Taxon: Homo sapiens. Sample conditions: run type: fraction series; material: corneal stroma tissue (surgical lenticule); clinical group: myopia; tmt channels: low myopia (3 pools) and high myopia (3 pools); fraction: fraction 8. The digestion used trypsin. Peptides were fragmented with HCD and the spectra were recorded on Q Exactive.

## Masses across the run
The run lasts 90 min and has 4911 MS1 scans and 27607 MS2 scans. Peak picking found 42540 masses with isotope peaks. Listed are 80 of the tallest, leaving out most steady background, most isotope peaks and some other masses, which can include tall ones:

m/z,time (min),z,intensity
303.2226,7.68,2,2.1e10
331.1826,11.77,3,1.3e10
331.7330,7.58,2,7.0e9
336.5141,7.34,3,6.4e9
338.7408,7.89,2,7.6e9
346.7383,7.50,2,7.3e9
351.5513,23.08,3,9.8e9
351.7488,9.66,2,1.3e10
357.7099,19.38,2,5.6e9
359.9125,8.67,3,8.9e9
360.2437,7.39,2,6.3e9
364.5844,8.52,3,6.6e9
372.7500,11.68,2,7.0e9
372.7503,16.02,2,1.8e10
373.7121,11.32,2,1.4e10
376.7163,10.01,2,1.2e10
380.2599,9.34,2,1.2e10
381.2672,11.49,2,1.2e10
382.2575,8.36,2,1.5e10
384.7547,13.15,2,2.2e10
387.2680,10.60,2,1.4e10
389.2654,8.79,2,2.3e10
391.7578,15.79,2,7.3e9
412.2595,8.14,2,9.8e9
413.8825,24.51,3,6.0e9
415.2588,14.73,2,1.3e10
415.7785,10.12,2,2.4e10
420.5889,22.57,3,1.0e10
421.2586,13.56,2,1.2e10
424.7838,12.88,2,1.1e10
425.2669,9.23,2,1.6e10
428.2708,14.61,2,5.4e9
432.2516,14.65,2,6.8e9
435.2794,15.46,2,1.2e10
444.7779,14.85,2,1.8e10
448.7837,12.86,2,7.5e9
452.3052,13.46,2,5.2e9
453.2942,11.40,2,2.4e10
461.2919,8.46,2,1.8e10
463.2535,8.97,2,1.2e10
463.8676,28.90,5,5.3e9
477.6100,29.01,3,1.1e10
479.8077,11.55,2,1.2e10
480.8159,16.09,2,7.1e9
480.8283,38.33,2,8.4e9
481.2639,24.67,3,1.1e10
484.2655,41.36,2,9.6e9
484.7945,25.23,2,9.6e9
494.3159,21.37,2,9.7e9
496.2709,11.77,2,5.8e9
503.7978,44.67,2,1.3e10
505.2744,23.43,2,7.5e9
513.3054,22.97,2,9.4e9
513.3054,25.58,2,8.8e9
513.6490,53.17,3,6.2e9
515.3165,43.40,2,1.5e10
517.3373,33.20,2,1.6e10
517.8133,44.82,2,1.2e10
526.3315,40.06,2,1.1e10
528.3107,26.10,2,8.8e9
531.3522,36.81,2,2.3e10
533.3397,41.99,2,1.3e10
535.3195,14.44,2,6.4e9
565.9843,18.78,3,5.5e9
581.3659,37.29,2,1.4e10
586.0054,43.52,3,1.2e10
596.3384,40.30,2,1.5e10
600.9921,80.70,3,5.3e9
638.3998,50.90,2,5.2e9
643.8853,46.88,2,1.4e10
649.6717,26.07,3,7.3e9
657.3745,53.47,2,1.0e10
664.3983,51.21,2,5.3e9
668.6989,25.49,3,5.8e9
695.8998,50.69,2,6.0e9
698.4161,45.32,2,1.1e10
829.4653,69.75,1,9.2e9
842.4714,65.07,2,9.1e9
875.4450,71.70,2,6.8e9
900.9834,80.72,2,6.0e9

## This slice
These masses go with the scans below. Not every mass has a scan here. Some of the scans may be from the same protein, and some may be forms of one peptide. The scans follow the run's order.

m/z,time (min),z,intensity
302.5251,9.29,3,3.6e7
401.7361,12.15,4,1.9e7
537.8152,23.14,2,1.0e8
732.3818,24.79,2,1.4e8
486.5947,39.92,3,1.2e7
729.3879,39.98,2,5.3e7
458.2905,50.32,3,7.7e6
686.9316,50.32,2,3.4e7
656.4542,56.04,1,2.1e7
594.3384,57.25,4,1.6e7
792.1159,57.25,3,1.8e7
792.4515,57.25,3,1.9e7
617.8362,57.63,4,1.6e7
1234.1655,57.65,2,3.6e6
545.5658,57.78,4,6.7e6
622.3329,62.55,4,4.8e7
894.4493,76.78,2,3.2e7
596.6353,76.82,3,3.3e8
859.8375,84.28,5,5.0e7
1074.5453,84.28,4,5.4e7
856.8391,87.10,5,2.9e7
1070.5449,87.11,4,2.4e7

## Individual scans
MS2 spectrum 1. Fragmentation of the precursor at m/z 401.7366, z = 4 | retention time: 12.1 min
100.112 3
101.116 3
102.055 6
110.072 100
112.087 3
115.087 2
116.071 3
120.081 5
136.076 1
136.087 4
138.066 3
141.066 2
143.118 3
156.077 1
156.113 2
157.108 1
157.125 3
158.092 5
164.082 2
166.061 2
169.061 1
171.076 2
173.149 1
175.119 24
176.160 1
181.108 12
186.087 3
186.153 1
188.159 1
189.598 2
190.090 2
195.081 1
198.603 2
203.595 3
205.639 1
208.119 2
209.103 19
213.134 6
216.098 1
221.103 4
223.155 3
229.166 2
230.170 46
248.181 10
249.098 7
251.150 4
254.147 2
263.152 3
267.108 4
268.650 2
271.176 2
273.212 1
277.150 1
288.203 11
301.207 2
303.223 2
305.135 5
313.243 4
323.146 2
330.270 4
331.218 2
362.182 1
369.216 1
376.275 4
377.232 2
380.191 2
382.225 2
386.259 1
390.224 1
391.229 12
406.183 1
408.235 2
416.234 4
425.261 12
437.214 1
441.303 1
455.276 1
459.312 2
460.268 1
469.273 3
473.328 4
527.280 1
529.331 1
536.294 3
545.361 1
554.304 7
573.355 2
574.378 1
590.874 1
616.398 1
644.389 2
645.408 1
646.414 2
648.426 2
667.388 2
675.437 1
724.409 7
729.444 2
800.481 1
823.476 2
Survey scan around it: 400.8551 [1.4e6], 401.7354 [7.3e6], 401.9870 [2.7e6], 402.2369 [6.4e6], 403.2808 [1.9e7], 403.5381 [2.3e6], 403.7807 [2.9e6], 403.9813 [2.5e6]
Ions assigned: E immonium at 102.055; H immonium at 110.072; R-NH3 immonium at 112.087; y1-H2O at 157.108; y1-NH3 at 158.092; y1 at 175.119; a2 at 181.108; internal AN at 186.087; b4-H2O++ at 203.595; b2 at 209.103; y3++ at 213.134; internal NT at 216.098; internal HL-CO at 223.155; whole tag at 230.170; internal EH-H2O at 249.098; internal HL at 251.150; internal EH at 267.108; y4-H2O++ at 268.650; y2-NH3 at 271.176; y2 at 288.203; b3-H2O at 305.135; b3 at 323.146; internal LEH-H2O at 362.182; internal LEH at 380.191; b5-H2O++ at 382.225; b5++ at 391.229; b4-H2O at 406.183; y3-NH3 at 408.235; y3 at 425.261; internal GLEH at 437.214; internal TK[TMT6plex]-H2O at 441.303; internal TK[TMT6plex] at 459.312; b7-H2O++ at 460.268; b7++ at 469.273; y4-H2O at 536.294; y4 at 554.304; internal NTK[TMT6plex] at 573.355; y8++ at 590.874; internal ANTK[TMT6plex] at 644.389; y5 at 667.388; y6 at 724.409; y7 at 823.476
Peptide: HANTK[TMT6plex]VGLEHLR [0.99]
From: Collagen alpha-3(VI) chain (COL6A3, P12111)

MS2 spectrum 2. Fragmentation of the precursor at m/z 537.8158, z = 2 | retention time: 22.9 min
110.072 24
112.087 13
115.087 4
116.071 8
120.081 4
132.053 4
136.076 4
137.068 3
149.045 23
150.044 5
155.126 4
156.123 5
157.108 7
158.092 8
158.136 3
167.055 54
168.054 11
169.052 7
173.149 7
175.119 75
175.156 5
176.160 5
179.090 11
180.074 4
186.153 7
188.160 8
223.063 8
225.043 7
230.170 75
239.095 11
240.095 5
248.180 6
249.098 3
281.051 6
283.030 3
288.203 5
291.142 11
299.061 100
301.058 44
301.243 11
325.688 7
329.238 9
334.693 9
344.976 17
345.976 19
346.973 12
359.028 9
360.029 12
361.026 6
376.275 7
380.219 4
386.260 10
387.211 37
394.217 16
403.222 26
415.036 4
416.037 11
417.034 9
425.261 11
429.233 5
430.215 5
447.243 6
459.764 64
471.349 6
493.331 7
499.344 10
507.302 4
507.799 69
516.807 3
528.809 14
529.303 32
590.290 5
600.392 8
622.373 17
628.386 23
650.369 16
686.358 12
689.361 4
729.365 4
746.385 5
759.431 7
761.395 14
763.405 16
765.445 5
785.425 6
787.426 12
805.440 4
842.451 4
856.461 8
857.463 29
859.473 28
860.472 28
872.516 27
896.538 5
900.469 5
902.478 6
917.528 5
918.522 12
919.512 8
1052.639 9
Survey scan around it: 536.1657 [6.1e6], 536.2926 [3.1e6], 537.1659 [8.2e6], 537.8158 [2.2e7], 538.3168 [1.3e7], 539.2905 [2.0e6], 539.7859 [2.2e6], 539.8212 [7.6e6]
Against scan 1, this peptide measures about 529.30 Da lighter. Shared peaks include scan 1's y1, y2 and y3.
Ions assigned: H immonium at 110.072; R-NH3 immonium at 112.087; y1-H2O at 157.108; y1-NH3 at 158.092; y1 at 175.119; whole tag at 230.170; y2 at 288.203; a1 at 301.243; b1 at 329.238; b2 at 386.260; b5++ at 394.217; y3 at 425.261; a3 at 471.349; b3 at 499.344; prec-H2O++ at 528.809; prec-NH3++ at 529.303; a4 at 622.373; b4 at 650.369; y6-NH3 at 729.365; y6 at 746.385; a5 at 759.431; b5 at 787.426
Peptide: [TMT6plex]-VGLEHLR + a sodium ion in place of a proton (+21.982 Da) (site open) [0.90]
From: Collagen alpha-3(VI) chain (COL6A3, P12111)

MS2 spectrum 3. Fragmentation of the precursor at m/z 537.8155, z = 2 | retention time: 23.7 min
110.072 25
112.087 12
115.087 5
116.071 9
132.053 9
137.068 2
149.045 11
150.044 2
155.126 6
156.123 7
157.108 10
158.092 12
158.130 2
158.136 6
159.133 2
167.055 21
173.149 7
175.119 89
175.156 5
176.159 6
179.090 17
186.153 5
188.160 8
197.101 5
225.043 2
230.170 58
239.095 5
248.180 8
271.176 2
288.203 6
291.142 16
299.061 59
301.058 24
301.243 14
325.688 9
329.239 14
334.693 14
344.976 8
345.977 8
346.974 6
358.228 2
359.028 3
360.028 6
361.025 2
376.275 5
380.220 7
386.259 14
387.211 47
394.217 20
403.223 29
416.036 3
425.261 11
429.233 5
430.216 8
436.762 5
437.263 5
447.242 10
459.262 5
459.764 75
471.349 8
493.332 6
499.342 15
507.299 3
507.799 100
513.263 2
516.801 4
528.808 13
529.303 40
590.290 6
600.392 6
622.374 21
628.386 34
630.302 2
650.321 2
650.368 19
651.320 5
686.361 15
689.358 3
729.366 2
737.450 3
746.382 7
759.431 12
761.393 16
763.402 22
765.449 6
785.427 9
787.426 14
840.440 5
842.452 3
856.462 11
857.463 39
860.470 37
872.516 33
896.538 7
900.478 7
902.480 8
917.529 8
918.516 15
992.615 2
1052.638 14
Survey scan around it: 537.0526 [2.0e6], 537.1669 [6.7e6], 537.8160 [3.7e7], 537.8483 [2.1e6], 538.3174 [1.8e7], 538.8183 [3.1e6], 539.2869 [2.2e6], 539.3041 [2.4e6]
The same precursor as scan 2. The peaks in common include scan 2's b2, b3, b4, b5, b5++, y1, y2 and y3.
Ions assigned: H immonium at 110.072; R-NH3 immonium at 112.087; y1-H2O at 157.108; y1-NH3 at 158.092; y1 at 175.119; whole tag at 230.170; y2-NH3 at 271.176; y2 at 288.203; a1 at 301.243; b1 at 329.239; b2 at 386.259; b5++ at 394.217; y3 at 425.261; a3 at 471.349; b3 at 499.342; prec-H2O++ at 528.808; prec-NH3++ at 529.303; a4 at 622.374; b4 at 650.368; y6-NH3 at 729.366; a5 at 759.431; b5 at 787.426
Peptide: [TMT6plex]-VGLEHLR plus a sodium ion in place of a proton (+21.982 Da), site not determined [0.90]
From: Collagen alpha-3(VI) chain (COL6A3, P12111)

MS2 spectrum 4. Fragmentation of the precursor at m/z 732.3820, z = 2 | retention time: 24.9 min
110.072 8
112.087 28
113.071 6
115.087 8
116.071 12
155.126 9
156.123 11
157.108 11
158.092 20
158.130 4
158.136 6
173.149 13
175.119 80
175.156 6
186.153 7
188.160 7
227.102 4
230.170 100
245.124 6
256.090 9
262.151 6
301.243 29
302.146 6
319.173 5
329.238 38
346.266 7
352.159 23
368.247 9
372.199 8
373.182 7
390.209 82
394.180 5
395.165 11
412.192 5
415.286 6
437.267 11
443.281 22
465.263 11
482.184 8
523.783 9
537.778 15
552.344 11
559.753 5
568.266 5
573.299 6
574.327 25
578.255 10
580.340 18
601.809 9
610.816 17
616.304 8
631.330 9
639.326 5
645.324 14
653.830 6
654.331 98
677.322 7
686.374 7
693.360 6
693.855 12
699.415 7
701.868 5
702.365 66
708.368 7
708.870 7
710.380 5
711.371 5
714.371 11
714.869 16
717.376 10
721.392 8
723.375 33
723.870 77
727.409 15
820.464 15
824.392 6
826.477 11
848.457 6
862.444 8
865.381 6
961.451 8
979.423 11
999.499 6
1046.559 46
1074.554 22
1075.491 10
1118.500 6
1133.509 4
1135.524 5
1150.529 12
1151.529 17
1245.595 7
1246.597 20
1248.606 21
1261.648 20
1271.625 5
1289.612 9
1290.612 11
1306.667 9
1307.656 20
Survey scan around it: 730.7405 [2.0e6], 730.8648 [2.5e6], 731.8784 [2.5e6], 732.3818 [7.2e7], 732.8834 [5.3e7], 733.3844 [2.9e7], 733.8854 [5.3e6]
Ions assigned: H immonium at 110.072; R-NH3 immonium at 112.087; y1-H2O at 157.108; y1-NH3 at 158.092; y1 at 175.119; whole tag at 230.170; y2-NH3 at 245.124; y2 at 262.151; a1 at 301.243; y3-NH3 at 302.146; y3 at 319.173; b1 at 329.238; y4-H2O at 372.199; y4-NH3 at 373.182; y4 at 390.209; a2 at 415.286; b2 at 443.281; b7++ at 537.778; a3 at 552.344; y10-NH3++ at 559.753; y10++ at 568.266; b8++ at 573.299; b3 at 580.340; b9++ at 601.809; b10++ at 645.324; a4 at 699.415; b4-NH3 at 710.380; prec-H2O++ at 723.375; prec-NH3++ at 723.870; b4 at 727.409; b5 at 826.477; a7 at 1046.559; b7 at 1074.554; y10-NH3 at 1118.500; y10 at 1135.524; b10-H2O at 1271.625
Peptide: [TMT6plex]-VNHFVPEAGSR, carrying a sodium ion in place of a proton (+21.982 Da) at an undetermined site [0.90]
From: Collagen alpha-3(VI) chain (COL6A3, P12111)

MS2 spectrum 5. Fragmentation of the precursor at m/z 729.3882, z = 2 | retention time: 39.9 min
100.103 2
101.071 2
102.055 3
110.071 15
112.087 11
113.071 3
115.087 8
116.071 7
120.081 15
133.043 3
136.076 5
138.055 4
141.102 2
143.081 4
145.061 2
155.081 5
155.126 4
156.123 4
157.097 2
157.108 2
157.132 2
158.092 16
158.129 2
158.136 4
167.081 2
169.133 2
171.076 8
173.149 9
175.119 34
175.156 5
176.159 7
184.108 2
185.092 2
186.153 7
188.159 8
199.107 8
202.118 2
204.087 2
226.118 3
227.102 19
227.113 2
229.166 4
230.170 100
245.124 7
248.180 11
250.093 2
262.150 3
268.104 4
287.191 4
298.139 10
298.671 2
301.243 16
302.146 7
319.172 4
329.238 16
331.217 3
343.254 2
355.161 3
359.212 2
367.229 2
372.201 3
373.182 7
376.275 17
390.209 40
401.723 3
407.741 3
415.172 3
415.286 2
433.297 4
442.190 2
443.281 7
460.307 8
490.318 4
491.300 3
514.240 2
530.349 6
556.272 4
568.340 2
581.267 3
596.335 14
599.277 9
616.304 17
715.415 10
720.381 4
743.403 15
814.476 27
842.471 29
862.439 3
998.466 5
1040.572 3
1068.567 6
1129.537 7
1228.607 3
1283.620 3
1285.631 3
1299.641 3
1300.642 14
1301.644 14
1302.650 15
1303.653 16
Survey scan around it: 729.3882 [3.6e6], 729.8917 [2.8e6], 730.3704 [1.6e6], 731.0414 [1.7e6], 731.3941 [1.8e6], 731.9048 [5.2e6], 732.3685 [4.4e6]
Compared with scan 4, this peptide measures about 5.99 Da lighter. The peaks in common include scan 4's b1, b2, y1, y2, y3 and y4. Moved by the same mass: that scan's b7 to 1068.567, y10 to 1129.537.
Ions assigned: E immonium at 102.055; H immonium at 110.071; R-NH3 immonium at 112.087; F immonium at 120.081; y1-H2O at 157.108; y1-NH3 at 158.092; y1 at 175.119; whole tag at 230.170; y2-NH3 at 245.124; y2 at 262.150; internal PEA at 298.139; a1 at 301.243; y3-NH3 at 302.146; y3 at 319.172; b1 at 329.238; internal PEAG at 355.161; y4-H2O at 372.201; y4-NH3 at 373.182; y4 at 390.209; internal NH[Oxidation]F at 415.172; a2 at 415.286; internal PEAGS at 442.190; b2 at 443.281; internal NH[Oxidation]FV at 514.240; y10-H2O++ at 556.272; a3 at 568.340; b3 at 596.335; y6-NH3 at 599.277; y6 at 616.304; prec-H2O++ at 720.381; b4 at 743.403; a5 at 814.476; b5 at 842.471; y8 at 862.439; y9-NH3 at 998.466; a7 at 1040.572; b7 at 1068.567; y10 at 1129.537
Peptide: [TMT6plex]-VNH[Oxidation]FVPEAGSR [0.90]
From: Collagen alpha-3(VI) chain (COL6A3, P12111)

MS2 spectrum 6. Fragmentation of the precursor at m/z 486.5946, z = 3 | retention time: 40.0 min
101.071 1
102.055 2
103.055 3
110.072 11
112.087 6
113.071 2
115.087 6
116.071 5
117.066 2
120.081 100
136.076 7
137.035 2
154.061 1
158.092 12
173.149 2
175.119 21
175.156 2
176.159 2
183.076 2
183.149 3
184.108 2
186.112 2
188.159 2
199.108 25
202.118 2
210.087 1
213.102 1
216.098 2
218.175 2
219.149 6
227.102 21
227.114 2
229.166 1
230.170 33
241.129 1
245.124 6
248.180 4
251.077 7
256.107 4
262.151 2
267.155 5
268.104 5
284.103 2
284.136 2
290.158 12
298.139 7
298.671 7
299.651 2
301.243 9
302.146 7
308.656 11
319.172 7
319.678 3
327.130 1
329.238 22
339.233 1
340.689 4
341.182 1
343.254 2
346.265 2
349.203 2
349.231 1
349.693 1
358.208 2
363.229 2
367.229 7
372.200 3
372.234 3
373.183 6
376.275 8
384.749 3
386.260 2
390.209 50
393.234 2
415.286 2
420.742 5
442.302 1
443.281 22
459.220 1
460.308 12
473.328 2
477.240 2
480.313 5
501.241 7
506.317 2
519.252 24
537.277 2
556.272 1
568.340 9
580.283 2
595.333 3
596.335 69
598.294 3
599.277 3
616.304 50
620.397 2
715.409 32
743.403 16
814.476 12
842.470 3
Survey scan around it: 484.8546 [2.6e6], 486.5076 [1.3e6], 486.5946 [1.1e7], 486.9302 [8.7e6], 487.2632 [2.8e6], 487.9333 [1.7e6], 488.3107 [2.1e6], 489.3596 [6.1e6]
Same neutral mass as scan 5, at another charge and at about the same time. Recurring here: scan 5's b3, b4, b5, y1, y2, y3, y4 and y6.
Ions assigned: E immonium at 102.055; H immonium at 110.072; R-NH3 immonium at 112.087; F immonium at 120.081; y1-NH3 at 158.092; y1 at 175.119; internal PE-CO at 199.108; internal AGS at 216.098; internal PE at 227.102; whole tag at 230.170; y2-NH3 at 245.124; y2 at 262.151; internal NH[Oxidation] at 268.104; b3-NH3++ at 290.158; internal PEA at 298.139; b3++ at 298.671; y6-H2O++ at 299.651; a1 at 301.243; y3-NH3 at 302.146; y6++ at 308.656; y3 at 319.172; b1 at 329.238; y4-H2O at 372.200; y4-NH3 at 373.183; y4 at 390.209; a2 at 415.286; b2 at 443.281; y5-H2O at 501.241; y5 at 519.252; y10-H2O++ at 556.272; a3 at 568.340; b3 at 596.335; y6-H2O at 598.294; y6-NH3 at 599.277; y6 at 616.304; a4 at 715.409; b4 at 743.403; a5 at 814.476; b5 at 842.470
Peptide: [TMT6plex]-VNH[Oxidation]FVPEAGSR [0.90]
From: Collagen alpha-3(VI) chain (COL6A3, P12111)

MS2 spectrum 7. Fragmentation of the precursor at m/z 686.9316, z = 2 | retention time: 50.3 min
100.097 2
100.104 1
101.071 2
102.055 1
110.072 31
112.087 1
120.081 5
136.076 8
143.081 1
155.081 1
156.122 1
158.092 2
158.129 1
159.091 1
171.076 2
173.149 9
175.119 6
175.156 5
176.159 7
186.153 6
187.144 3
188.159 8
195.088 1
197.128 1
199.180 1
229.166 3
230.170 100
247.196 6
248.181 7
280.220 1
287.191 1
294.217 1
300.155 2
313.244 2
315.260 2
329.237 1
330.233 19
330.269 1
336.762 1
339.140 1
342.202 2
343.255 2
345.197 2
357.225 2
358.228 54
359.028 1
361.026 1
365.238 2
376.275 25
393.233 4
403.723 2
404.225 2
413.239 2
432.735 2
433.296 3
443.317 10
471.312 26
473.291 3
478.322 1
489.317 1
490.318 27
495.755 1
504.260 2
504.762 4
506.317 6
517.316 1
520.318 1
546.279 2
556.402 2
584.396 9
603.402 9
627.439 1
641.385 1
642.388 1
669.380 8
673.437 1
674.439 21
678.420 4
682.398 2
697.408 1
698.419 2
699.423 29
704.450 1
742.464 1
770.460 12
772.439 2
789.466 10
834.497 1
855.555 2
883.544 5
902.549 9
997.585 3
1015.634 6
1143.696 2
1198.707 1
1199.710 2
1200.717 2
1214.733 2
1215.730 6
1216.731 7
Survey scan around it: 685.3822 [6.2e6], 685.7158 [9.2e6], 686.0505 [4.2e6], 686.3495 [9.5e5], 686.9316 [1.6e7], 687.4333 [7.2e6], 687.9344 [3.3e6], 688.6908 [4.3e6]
Ions assigned: Q immonium at 101.071; whole tag at 230.170; internal IDA at 300.155; a1 at 330.233; internal IID at 342.202; b1 at 358.228; y1 at 376.275; internal IIDA at 413.239; a2 at 443.317; b2 at 471.312; y2-NH3 at 473.291; y2 at 490.318; a3 at 556.402; b3 at 584.396; y3 at 603.402; y4 at 674.439; prec-NH3++ at 678.420; b4-NH3 at 682.398; b4 at 699.423; a5 at 742.464; b5 at 770.460; y5-NH3 at 772.439; y5 at 789.466; b6 at 883.544; y6 at 902.549; b7 at 997.585; y7 at 1015.634
Peptide: [TMT6plex]-QIIDAINK[TMT6plex] [0.99]
From: Collagen alpha-3(VI) chain (COL6A3, P12111)

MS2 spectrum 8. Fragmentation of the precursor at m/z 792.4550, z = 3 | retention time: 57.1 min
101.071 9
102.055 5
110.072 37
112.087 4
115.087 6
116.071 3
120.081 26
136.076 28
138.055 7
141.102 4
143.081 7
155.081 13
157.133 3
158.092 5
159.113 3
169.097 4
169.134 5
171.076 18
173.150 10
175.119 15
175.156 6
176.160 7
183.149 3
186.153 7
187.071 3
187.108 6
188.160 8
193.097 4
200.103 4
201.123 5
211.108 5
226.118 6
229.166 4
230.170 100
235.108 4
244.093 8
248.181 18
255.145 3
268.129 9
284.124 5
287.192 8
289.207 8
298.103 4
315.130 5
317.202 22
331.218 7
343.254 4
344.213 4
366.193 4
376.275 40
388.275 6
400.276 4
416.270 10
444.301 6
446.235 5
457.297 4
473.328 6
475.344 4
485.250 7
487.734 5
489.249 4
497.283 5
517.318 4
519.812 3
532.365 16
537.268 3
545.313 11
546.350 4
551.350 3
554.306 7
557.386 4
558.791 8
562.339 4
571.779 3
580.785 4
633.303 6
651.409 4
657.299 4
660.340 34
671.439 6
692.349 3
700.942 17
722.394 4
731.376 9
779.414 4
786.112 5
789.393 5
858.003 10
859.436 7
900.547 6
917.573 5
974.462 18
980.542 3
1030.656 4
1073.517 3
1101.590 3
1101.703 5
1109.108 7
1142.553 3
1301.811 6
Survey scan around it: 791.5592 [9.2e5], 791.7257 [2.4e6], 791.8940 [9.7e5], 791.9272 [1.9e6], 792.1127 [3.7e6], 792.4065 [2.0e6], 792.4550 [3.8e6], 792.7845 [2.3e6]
Ions assigned: Q immonium at 101.071; E immonium at 102.055; R-NH3 immonium at 112.087; whole tag at 230.170; a1 at 289.207; internal DAQ at 315.130; b1 at 317.202; y1 at 376.275; a2 at 388.275; b2 at 416.270; y2 at 475.344; a3 at 517.318; y3 at 532.365; b3 at 545.313; y8++ at 551.350; y10++ at 651.409; b4 at 660.340; y4-NH3 at 671.439; y11++ at 700.942; b5 at 731.376; prec-H2O+++ at 786.112; y14++ at 858.003; b6 at 859.436; y6-NH3 at 900.547; y6 at 917.573; b7 at 974.462; y7 at 1030.656; y8 at 1101.703; b9-H2O at 1142.553; y10 at 1301.811
Peptide: [TMT6plex]-SVEDAQDVSLALTQRGVK[TMT6plex] selected as M+1 [0.90]
From: Collagen alpha-3(VI) chain (COL6A3, P12111)

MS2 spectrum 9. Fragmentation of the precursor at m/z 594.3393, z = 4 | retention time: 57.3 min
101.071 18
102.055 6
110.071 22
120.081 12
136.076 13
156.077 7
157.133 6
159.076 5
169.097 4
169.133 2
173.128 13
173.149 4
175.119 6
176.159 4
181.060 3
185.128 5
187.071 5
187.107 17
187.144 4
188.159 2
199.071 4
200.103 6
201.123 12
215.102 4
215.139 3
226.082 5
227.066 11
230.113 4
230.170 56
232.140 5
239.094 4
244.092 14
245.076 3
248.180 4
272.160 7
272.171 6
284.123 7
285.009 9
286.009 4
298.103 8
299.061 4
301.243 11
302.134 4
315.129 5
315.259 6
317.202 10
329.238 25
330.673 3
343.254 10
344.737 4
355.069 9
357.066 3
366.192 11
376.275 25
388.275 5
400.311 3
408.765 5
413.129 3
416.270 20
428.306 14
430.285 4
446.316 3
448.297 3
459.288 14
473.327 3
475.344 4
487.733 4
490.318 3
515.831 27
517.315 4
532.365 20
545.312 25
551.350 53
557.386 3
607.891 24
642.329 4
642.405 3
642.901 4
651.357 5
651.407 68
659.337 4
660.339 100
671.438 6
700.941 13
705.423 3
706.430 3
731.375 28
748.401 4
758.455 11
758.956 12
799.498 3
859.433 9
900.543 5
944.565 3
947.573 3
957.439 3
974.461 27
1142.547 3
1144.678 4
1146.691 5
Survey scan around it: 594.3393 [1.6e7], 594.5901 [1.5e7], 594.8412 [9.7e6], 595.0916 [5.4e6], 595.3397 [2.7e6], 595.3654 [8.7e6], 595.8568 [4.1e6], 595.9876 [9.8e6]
Ions assigned: Q immonium at 101.071; E immonium at 102.055; internal LA-CO at 157.133; internal DA-CO at 159.076; internal VS-H2O at 169.097; internal SL-CO at 173.128; internal LA at 185.128; internal DA at 187.071; internal VS at 187.107; internal LT-CO at 187.144; internal AQ at 200.103; internal SL at 201.123; internal DV at 215.102; internal LT at 215.139; internal ED-H2O at 227.066; internal TQ at 230.113; whole tag at 230.170; internal QD at 244.092; internal ED at 245.076; internal SLA at 272.160; internal DVS-H2O at 284.123; internal DVS at 302.134; internal DAQ at 315.129; b1 at 317.202; y4++ at 344.737; y1 at 376.275; a2 at 388.275; y5++ at 408.765; b2 at 416.270; y6++ at 459.288; y2 at 475.344; y7++ at 515.831; a3 at 517.315; y3 at 532.365; b3 at 545.312; y8++ at 551.350; y9++ at 607.891; b4-H2O at 642.329; y10-H2O++ at 642.405; y10-H2O++ isotope at 642.901; y10++ at 651.407; b4 at 660.339; y4-NH3 at 671.438; y11++ at 700.941; b5 at 731.375; y12++ at 758.455; y12++ isotope at 758.956; y5-NH3 at 799.498; b6 at 859.433; y6-NH3 at 900.543; b7-NH3 at 957.439; b7 at 974.461; b9-H2O at 1142.547
Peptide: [TMT6plex]-SVEDAQDVSLALTQRGVK[TMT6plex] [0.99]
From: Collagen alpha-3(VI) chain (COL6A3, P12111)

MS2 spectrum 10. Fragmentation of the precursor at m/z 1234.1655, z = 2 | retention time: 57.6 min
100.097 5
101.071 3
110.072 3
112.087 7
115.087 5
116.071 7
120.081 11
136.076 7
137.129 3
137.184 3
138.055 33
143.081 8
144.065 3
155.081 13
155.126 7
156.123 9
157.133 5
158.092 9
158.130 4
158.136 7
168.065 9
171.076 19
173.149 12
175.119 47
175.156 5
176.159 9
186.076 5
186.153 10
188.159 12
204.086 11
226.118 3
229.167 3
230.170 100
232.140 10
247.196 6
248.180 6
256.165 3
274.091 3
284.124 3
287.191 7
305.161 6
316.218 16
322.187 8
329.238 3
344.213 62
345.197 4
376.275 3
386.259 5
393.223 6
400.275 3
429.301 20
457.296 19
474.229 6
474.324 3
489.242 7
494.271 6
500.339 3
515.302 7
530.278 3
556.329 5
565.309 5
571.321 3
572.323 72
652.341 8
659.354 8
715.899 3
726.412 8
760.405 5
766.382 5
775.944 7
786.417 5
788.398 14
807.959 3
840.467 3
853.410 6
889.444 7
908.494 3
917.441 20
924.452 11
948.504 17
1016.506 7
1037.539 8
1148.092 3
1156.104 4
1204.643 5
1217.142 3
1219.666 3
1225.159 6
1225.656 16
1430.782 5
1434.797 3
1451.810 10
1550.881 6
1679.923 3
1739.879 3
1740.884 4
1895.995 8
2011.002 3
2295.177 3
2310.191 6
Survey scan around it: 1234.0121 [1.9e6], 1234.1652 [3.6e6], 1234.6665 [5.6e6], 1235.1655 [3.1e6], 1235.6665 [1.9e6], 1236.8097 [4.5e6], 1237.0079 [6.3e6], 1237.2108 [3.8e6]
Ions assigned: R-NH3 immonium at 112.087; F immonium at 120.081; y1-NH3 at 158.092; y1 at 175.119; whole tag at 230.170; y2-NH3 at 305.161; a1 at 316.218; y2 at 322.187; b1 at 344.213; y3 at 393.223; a2 at 429.301; b2 at 457.296; y4 at 494.271; y5 at 565.309; b3 at 572.323; y6 at 652.341; b4 at 659.354; b9++ at 715.899; y12++ at 726.412; a5 at 760.405; y7 at 766.382; y13++ at 775.944; b5 at 788.398; b11++ at 807.959; y14++ at 840.467; y8 at 853.410; a6 at 889.444; b13++ at 908.494; b6 at 917.441; y9 at 924.452; y16++ at 948.504; b7 at 1016.506; y10 at 1037.539; prec-H2O++ at 1225.159; prec-NH3++ at 1225.656; b9 at 1430.782; y12-NH3 at 1434.797; y12 at 1451.810; y13 at 1550.881; y14 at 1679.923; y16 at 1895.995
Peptide: [TMT6plex]-NIDSEEVGK[TMT6plex]IASNSATAFR [0.99]
From: Collagen alpha-3(VI) chain (COL6A3, P12111)

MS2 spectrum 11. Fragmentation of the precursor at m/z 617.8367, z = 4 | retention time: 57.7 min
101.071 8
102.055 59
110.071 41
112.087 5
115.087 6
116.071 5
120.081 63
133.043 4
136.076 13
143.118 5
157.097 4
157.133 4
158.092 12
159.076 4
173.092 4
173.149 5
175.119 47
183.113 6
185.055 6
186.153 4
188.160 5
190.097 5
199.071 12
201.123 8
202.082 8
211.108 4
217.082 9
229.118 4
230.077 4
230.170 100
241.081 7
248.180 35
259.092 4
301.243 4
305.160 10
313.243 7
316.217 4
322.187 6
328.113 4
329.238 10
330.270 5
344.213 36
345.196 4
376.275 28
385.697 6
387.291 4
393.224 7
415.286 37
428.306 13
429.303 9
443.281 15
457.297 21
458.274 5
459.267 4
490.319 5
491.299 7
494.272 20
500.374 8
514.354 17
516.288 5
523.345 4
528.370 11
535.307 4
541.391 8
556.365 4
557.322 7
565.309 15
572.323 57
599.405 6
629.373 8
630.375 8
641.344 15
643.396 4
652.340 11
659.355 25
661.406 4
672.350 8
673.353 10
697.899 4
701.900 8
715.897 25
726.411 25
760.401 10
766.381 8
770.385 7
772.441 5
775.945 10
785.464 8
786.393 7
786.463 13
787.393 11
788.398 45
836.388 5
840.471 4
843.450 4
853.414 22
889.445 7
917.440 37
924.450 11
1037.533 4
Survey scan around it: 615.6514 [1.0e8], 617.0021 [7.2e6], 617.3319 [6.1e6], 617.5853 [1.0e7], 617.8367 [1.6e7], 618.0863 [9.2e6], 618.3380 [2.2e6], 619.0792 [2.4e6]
Ions assigned: E immonium at 102.055; R-NH3 immonium at 112.087; F immonium at 120.081; internal VG at 157.097; y1-NH3 at 158.092; internal AS at 159.076; internal AT at 173.092; y1 at 175.119; internal SE-H2O at 199.071; internal ID-CO at 201.123; internal SN at 202.082; internal SE at 217.082; internal ID at 229.118; whole tag at 230.170; internal EE-H2O at 241.081; internal EE at 259.092; y2-NH3 at 305.160; a1 at 316.217; y2 at 322.187; b1 at 344.213; internal GK[TMT6plex]-CO at 387.291; y3 at 393.224; internal GK[TMT6plex] at 415.286; a2 at 429.303; b2 at 457.297; y4 at 494.272; internal VGK[TMT6plex] at 514.354; internal GK[TMT6plex]I at 528.370; y5 at 565.309; b3 at 572.323; internal GK[TMT6plex]IA at 599.405; b4-H2O at 641.344; internal EVGK[TMT6plex] at 643.396; y6 at 652.340; b4 at 659.355; y11++ at 697.899; b9++ at 715.897; y12++ at 726.411; a5 at 760.401; y7 at 766.381; b5-H2O at 770.385; b10++ at 772.441; y13++ at 775.945; b5 at 788.398; y8-NH3 at 836.388; y14++ at 840.471; y8 at 853.414; a6 at 889.445; b6 at 917.440; y9 at 924.450; y10 at 1037.533
Peptide: [TMT6plex]-NIDSEEVGK[TMT6plex]IASNSATAFR selected as M+1 [0.99]
From: Collagen alpha-3(VI) chain (COL6A3, P12111)

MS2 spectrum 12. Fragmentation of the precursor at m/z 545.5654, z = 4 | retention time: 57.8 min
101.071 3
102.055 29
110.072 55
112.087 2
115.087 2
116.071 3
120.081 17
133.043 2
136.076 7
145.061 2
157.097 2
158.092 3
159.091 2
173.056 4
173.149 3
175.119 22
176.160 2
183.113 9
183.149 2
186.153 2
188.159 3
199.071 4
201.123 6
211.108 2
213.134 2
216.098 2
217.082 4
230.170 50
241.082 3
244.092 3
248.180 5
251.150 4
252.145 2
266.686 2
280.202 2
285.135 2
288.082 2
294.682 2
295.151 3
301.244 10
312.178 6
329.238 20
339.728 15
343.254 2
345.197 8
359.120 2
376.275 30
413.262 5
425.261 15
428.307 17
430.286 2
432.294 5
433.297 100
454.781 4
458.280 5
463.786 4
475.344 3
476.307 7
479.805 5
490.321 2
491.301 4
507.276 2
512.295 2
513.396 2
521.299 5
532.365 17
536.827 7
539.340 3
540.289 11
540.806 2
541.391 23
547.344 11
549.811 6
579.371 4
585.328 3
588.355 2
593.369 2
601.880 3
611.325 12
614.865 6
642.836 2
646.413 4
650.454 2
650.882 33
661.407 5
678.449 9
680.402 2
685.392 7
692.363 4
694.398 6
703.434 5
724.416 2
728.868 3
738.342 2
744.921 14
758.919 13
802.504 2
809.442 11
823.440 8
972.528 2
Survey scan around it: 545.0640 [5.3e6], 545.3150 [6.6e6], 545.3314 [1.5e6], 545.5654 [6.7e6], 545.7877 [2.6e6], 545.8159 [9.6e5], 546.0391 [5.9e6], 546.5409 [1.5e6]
Ions assigned: E immonium at 102.055; R-NH3 immonium at 112.087; F immonium at 120.081; whole tag at 230.170; y3++ at 266.686; a1 at 301.244; b1 at 329.238; y1 at 376.275; y2 at 433.297; b2 at 476.307; b7++ at 479.805; y3 at 532.365; b8++ at 536.827; prec-NH3++++ at 540.806; b3 at 547.344; b9++ at 593.369; b4 at 646.413; b10++ at 650.882; y4 at 661.407; b11-H2O++ at 685.392; b11++ at 694.398; b5 at 703.434; b12++ at 758.919; b6 at 802.504; b13++ at 823.440
Peptide: [TMT6plex]-VFAVGVRNIDSEEVGK[TMT6plex] selected as M+2 [0.99]
From: Collagen alpha-3(VI) chain (COL6A3, P12111)

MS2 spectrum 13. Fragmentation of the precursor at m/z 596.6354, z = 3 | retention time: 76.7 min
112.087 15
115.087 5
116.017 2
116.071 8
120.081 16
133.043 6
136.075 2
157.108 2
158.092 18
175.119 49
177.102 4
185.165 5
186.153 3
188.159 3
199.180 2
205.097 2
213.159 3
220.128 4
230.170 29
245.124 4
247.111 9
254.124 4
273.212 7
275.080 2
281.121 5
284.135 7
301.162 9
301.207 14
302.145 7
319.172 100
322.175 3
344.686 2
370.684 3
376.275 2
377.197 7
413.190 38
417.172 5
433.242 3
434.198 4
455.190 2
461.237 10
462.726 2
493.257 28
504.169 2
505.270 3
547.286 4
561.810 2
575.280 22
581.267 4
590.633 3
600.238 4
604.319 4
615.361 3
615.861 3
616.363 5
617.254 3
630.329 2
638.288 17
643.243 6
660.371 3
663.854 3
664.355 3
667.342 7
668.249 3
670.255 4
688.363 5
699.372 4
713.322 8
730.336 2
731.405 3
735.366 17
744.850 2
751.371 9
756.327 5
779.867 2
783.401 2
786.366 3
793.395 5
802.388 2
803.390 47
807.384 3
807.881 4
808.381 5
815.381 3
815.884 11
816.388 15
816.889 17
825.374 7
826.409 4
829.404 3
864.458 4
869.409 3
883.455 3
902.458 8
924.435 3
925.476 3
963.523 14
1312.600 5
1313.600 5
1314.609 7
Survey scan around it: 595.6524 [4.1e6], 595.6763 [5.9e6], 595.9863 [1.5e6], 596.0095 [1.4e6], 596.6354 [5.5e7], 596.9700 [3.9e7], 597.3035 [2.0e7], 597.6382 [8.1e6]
Ions assigned: R-NH3 immonium at 112.087; F immonium at 120.081; C(cam) immonium at 133.043; y1-H2O at 157.108; y1-NH3 at 158.092; y1 at 175.119; internal GF-CO at 177.102; internal VI-CO at 185.165; internal GF at 205.097; internal VI at 213.159; whole tag at 230.170; y2-NH3 at 245.124; a1 at 273.212; internal C[Carbamidomethyl]N at 275.080; y3-H2O at 301.162; b1 at 301.207; y3-NH3 at 302.145; y3 at 319.172; y4-NH3 at 417.172; a2 at 433.242; y4 at 434.198; b2 at 461.237; a3 at 547.286; b3 at 575.280; y5 at 581.267; prec-H2O+++ at 590.633; y6 at 638.288; a4 at 660.371; b4 at 688.363; y7 at 751.371; b5 at 825.374; y8 at 864.458; b6 at 924.435; y9 at 963.523
Peptide: [TMT6plex]-AC[Carbamidomethyl]NLDVILGFDGSR plus a sodium ion in place of a proton (+21.982 Da), site not determined [0.90]
From: Collagen alpha-3(VI) chain (COL6A3, P12111)

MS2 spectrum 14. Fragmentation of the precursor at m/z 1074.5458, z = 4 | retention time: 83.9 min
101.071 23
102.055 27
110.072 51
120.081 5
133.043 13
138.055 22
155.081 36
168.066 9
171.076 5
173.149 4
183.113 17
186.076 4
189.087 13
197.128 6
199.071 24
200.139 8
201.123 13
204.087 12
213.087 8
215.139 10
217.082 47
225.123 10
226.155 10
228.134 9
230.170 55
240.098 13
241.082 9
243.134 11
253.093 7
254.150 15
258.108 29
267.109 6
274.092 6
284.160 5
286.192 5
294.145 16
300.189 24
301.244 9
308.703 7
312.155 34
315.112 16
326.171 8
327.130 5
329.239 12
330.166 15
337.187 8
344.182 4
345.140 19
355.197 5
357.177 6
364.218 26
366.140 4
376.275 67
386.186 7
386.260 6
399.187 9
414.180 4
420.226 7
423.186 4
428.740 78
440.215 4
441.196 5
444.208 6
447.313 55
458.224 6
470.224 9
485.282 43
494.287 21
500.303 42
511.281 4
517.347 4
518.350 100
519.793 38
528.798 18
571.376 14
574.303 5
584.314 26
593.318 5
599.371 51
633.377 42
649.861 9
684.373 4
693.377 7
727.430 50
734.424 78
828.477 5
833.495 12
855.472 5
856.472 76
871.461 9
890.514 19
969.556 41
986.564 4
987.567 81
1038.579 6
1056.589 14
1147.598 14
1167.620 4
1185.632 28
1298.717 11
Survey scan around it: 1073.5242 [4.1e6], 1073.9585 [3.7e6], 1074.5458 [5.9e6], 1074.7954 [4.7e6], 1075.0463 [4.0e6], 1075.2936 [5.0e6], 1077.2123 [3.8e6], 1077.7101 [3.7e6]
Ions assigned: Q immonium at 101.071; E immonium at 102.055; H immonium at 110.072; C(cam) immonium at 133.043; internal PG at 155.081; internal LS-H2O at 183.113; internal SE-CO at 189.087; internal TL-H2O at 197.128; internal SE-H2O at 199.071; internal VQ-CO at 200.139; internal LS at 201.123; internal TL at 215.139; internal SE at 217.082; internal EL-H2O at 225.123; internal VQ at 228.134; whole tag at 230.170; internal QE-H2O at 240.098; internal EL at 243.134; internal HD at 253.093; internal PGV at 254.150; internal QE at 258.108; internal HE at 267.109; a1 at 301.244; internal ELS-H2O at 312.155; internal C[Carbamidomethyl]PG at 315.112; internal LET-H2O at 326.171; internal SEQ-H2O at 327.130; b1 at 329.239; internal ELS at 330.166; internal LET at 344.182; internal SEQ at 345.140; internal PGVT at 355.197; internal VQE at 357.177; y1 at 376.275; b2 at 386.260; internal C[Carbamidomethyl]PGV at 414.180; internal SEQV at 444.208; y2 at 447.313; internal QELS at 458.224; internal PGVTD at 470.224; y8-H2O++ at 485.282; y8++ at 494.287; b3 at 500.303; y3 at 518.350; a4 at 571.376; y9++ at 574.303; b4 at 599.371; y4 at 633.377; b5 at 727.430; y5 at 734.424; a6 at 828.477; y6 at 833.495; b6 at 856.472; y7 at 890.514; b7 at 969.556; y8 at 987.567; b8-H2O at 1038.579; b8 at 1056.589; y9 at 1147.598; b9-H2O at 1167.620; b9 at 1185.632; b10 at 1298.717
Peptide: [TMT6plex]-VGNVQELSELSEQVLETLHDAM[Oxidation]HETLC[Carbamidomethyl]PGVTDAAK[TMT6plex] [0.98]
From: Collagen alpha-3(VI) chain (COL6A3, P12111)

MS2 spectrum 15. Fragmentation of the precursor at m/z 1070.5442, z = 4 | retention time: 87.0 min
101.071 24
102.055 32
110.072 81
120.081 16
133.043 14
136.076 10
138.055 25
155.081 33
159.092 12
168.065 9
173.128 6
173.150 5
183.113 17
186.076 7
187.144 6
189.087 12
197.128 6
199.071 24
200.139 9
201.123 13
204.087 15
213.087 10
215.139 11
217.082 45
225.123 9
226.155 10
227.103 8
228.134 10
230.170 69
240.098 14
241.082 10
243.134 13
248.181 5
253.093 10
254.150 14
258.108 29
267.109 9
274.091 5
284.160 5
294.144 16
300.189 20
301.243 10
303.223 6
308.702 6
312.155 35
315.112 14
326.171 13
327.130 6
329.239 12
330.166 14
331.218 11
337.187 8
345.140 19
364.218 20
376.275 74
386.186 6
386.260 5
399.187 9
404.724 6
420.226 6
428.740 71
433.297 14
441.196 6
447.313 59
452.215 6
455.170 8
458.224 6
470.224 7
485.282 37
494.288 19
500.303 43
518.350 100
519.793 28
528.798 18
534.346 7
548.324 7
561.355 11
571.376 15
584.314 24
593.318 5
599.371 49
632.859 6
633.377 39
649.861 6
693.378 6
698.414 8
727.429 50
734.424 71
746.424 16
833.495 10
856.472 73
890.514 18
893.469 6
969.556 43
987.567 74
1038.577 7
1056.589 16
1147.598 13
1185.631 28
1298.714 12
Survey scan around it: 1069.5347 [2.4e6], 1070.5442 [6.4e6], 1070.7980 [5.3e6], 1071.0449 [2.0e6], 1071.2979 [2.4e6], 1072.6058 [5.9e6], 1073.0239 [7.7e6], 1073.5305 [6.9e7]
Relative to scan 14, the neutral mass is about 16.01 Da lighter. The peaks in common include that scan's y3, y4, y5, y6, y7, y8, y8++ and y9.
Ions assigned: Q immonium at 101.071; E immonium at 102.055; H immonium at 110.072; C(cam) immonium at 133.043; internal PG at 155.081; internal LS-CO at 173.128; internal LS-H2O at 183.113; internal TL-CO at 187.144; internal SE-CO at 189.087; internal TL-H2O at 197.128; internal SE-H2O at 199.071; internal VQ-CO at 200.139; internal LS at 201.123; internal TL at 215.139; internal SE at 217.082; internal EL-H2O at 225.123; internal VQ at 228.134; whole tag at 230.170; internal QE-H2O at 240.098; internal EL at 243.134; internal HD at 253.093; internal PGV at 254.150; internal QE at 258.108; internal HE at 267.109; a1 at 301.243; internal ELS-H2O at 312.155; internal C[Carbamidomethyl]PG at 315.112; internal SEQ-H2O at 327.130; b1 at 329.239; internal ELS at 330.166; internal SEQ at 345.140; y1 at 376.275; b2 at 386.260; y2 at 447.313; internal HDAM at 455.170; internal QELS at 458.224; internal PGVTD at 470.224; y8-H2O++ at 485.282; y8++ at 494.288; b3 at 500.303; y3 at 518.350; a4 at 571.376; b4 at 599.371; y4 at 633.377; b5 at 727.429; y5 at 734.424; y6 at 833.495; b6 at 856.472; y7 at 890.514; b7 at 969.556; y8 at 987.567; b8-H2O at 1038.577; b8 at 1056.589; y9 at 1147.598; b9 at 1185.631; b10 at 1298.714
Peptide: [TMT6plex]-VGNVQELSELSEQVLETLHDAMHETLC[Carbamidomethyl]PGVTDAAK[TMT6plex] [0.99]
From: Collagen alpha-3(VI) chain (COL6A3, P12111)

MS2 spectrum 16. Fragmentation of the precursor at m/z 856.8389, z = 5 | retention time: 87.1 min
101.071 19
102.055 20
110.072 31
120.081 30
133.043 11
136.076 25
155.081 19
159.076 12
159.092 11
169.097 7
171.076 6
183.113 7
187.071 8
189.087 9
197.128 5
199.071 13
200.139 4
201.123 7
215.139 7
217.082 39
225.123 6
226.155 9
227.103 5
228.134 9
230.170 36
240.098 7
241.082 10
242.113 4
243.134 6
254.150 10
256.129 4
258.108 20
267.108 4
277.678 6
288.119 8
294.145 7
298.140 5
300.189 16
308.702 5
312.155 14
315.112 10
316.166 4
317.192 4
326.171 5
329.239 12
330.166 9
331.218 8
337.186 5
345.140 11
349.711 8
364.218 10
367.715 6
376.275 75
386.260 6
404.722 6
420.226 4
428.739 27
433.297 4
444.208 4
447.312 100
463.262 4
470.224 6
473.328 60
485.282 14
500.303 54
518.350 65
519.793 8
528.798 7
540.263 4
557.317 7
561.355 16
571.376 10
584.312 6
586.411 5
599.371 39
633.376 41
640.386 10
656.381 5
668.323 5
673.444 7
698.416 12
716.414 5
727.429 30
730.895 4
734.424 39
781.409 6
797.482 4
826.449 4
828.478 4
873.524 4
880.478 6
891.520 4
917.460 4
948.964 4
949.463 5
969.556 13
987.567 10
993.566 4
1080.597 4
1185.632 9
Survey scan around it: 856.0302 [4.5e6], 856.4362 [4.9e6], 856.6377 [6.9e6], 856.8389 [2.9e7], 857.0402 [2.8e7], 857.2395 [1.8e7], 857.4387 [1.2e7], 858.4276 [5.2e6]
Ions assigned: Q immonium at 101.071; E immonium at 102.055; H immonium at 110.072; C(cam) immonium at 133.043; internal PG at 155.081; internal DA-CO at 159.076; internal LS-H2O at 183.113; internal DA at 187.071; internal SE-CO at 189.087; internal TL-H2O at 197.128; internal SE-H2O at 199.071; internal VQ-CO at 200.139; internal LS at 201.123; internal TL at 215.139; internal SE at 217.082; internal EL-H2O at 225.123; internal VQ at 228.134; whole tag at 230.170; internal QE-H2O at 240.098; internal EL at 243.134; internal PGV at 254.150; internal QE at 258.108; internal HE at 267.108; internal TDA at 288.119; internal ELS-H2O at 312.155; internal C[Carbamidomethyl]PG at 315.112; y4++ at 317.192; b1 at 329.239; internal ELS at 330.166; internal SEQ at 345.140; y5++ at 367.715; y1 at 376.275; b2 at 386.260; internal SEQV at 444.208; y2 at 447.312; internal PGVTD at 470.224; y8-H2O++ at 485.282; b3 at 500.303; y3 at 518.350; a4 at 571.376; b4 at 599.371; y4 at 633.376; y5-H2O at 716.414; b5 at 727.429; y5 at 734.424; b7 at 969.556; y8 at 987.567; b9 at 1185.632
Peptide: [TMT6plex]-VGNVQELSELSEQVLETLHDAMHETLC[Carbamidomethyl]PGVTDAAK[TMT6plex] selected as M+1 [0.90]
From: Collagen alpha-3(VI) chain (COL6A3, P12111)

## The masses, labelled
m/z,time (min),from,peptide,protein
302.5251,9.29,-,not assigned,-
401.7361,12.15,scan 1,HANTK[TMT6plex]VGLEHLR,COL6A3
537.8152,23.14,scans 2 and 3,[TMT6plex]-VGLEHLR with a sodium ion in place of a proton (+21.982 Da) (unlocalised),COL6A3
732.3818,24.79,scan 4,"[TMT6plex]-VNHFVPEAGSR plus a sodium ion in place of a proton (+21.982 Da), site not determined",COL6A3
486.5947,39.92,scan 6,[TMT6plex]-VNH[Oxidation]FVPEAGSR,COL6A3
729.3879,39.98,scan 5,[TMT6plex]-VNH[Oxidation]FVPEAGSR,COL6A3
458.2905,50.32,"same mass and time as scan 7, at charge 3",[TMT6plex]-QIIDAINK[TMT6plex],COL6A3
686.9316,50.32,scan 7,[TMT6plex]-QIIDAINK[TMT6plex],COL6A3
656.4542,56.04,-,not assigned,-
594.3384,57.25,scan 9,[TMT6plex]-SVEDAQDVSLALTQRGVK[TMT6plex],COL6A3
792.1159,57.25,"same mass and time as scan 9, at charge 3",[TMT6plex]-SVEDAQDVSLALTQRGVK[TMT6plex],COL6A3
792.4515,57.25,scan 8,[TMT6plex]-SVEDAQDVSLALTQRGVK[TMT6plex] selected as M+1,COL6A3
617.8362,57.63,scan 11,[TMT6plex]-NIDSEEVGK[TMT6plex]IASNSATAFR selected as M+1,COL6A3
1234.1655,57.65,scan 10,[TMT6plex]-NIDSEEVGK[TMT6plex]IASNSATAFR,COL6A3
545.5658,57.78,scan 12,[TMT6plex]-VFAVGVRNIDSEEVGK[TMT6plex] selected as M+2,COL6A3
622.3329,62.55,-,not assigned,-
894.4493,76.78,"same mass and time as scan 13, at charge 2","[TMT6plex]-AC[Carbamidomethyl]NLDVILGFDGSR, carrying a sodium ion in place of a proton (+21.982 Da) at an undetermined site",COL6A3
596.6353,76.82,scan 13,[TMT6plex]-AC[Carbamidomethyl]NLDVILGFDGSR with a sodium ion in place of a proton (+21.982 Da); the site is not settled,COL6A3
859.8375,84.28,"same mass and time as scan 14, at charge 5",[TMT6plex]-VGNVQELSELSEQVLETLHDAM[Oxidation]HETLC[Carbamidomethyl]PGVTDAAK[TMT6plex],COL6A3
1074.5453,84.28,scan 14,[TMT6plex]-VGNVQELSELSEQVLETLHDAM[Oxidation]HETLC[Carbamidomethyl]PGVTDAAK[TMT6plex],COL6A3
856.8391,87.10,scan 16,[TMT6plex]-VGNVQELSELSEQVLETLHDAMHETLC[Carbamidomethyl]PGVTDAAK[TMT6plex] selected as M+1,COL6A3
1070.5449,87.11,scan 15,[TMT6plex]-VGNVQELSELSEQVLETLHDAMHETLC[Carbamidomethyl]PGVTDAAK[TMT6plex],COL6A3

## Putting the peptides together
- Scans 1, 2, 3, 4, 5, 6, 7, 8, 9, 10, 11, 12, 13, 14, 15 and 16: 9 peptides of Collagen alpha-3(VI) chain (COL6A3, P12111). These scans cover residues 1701-1708, 1716-1738 and 1755-1847 of its 3177 residues.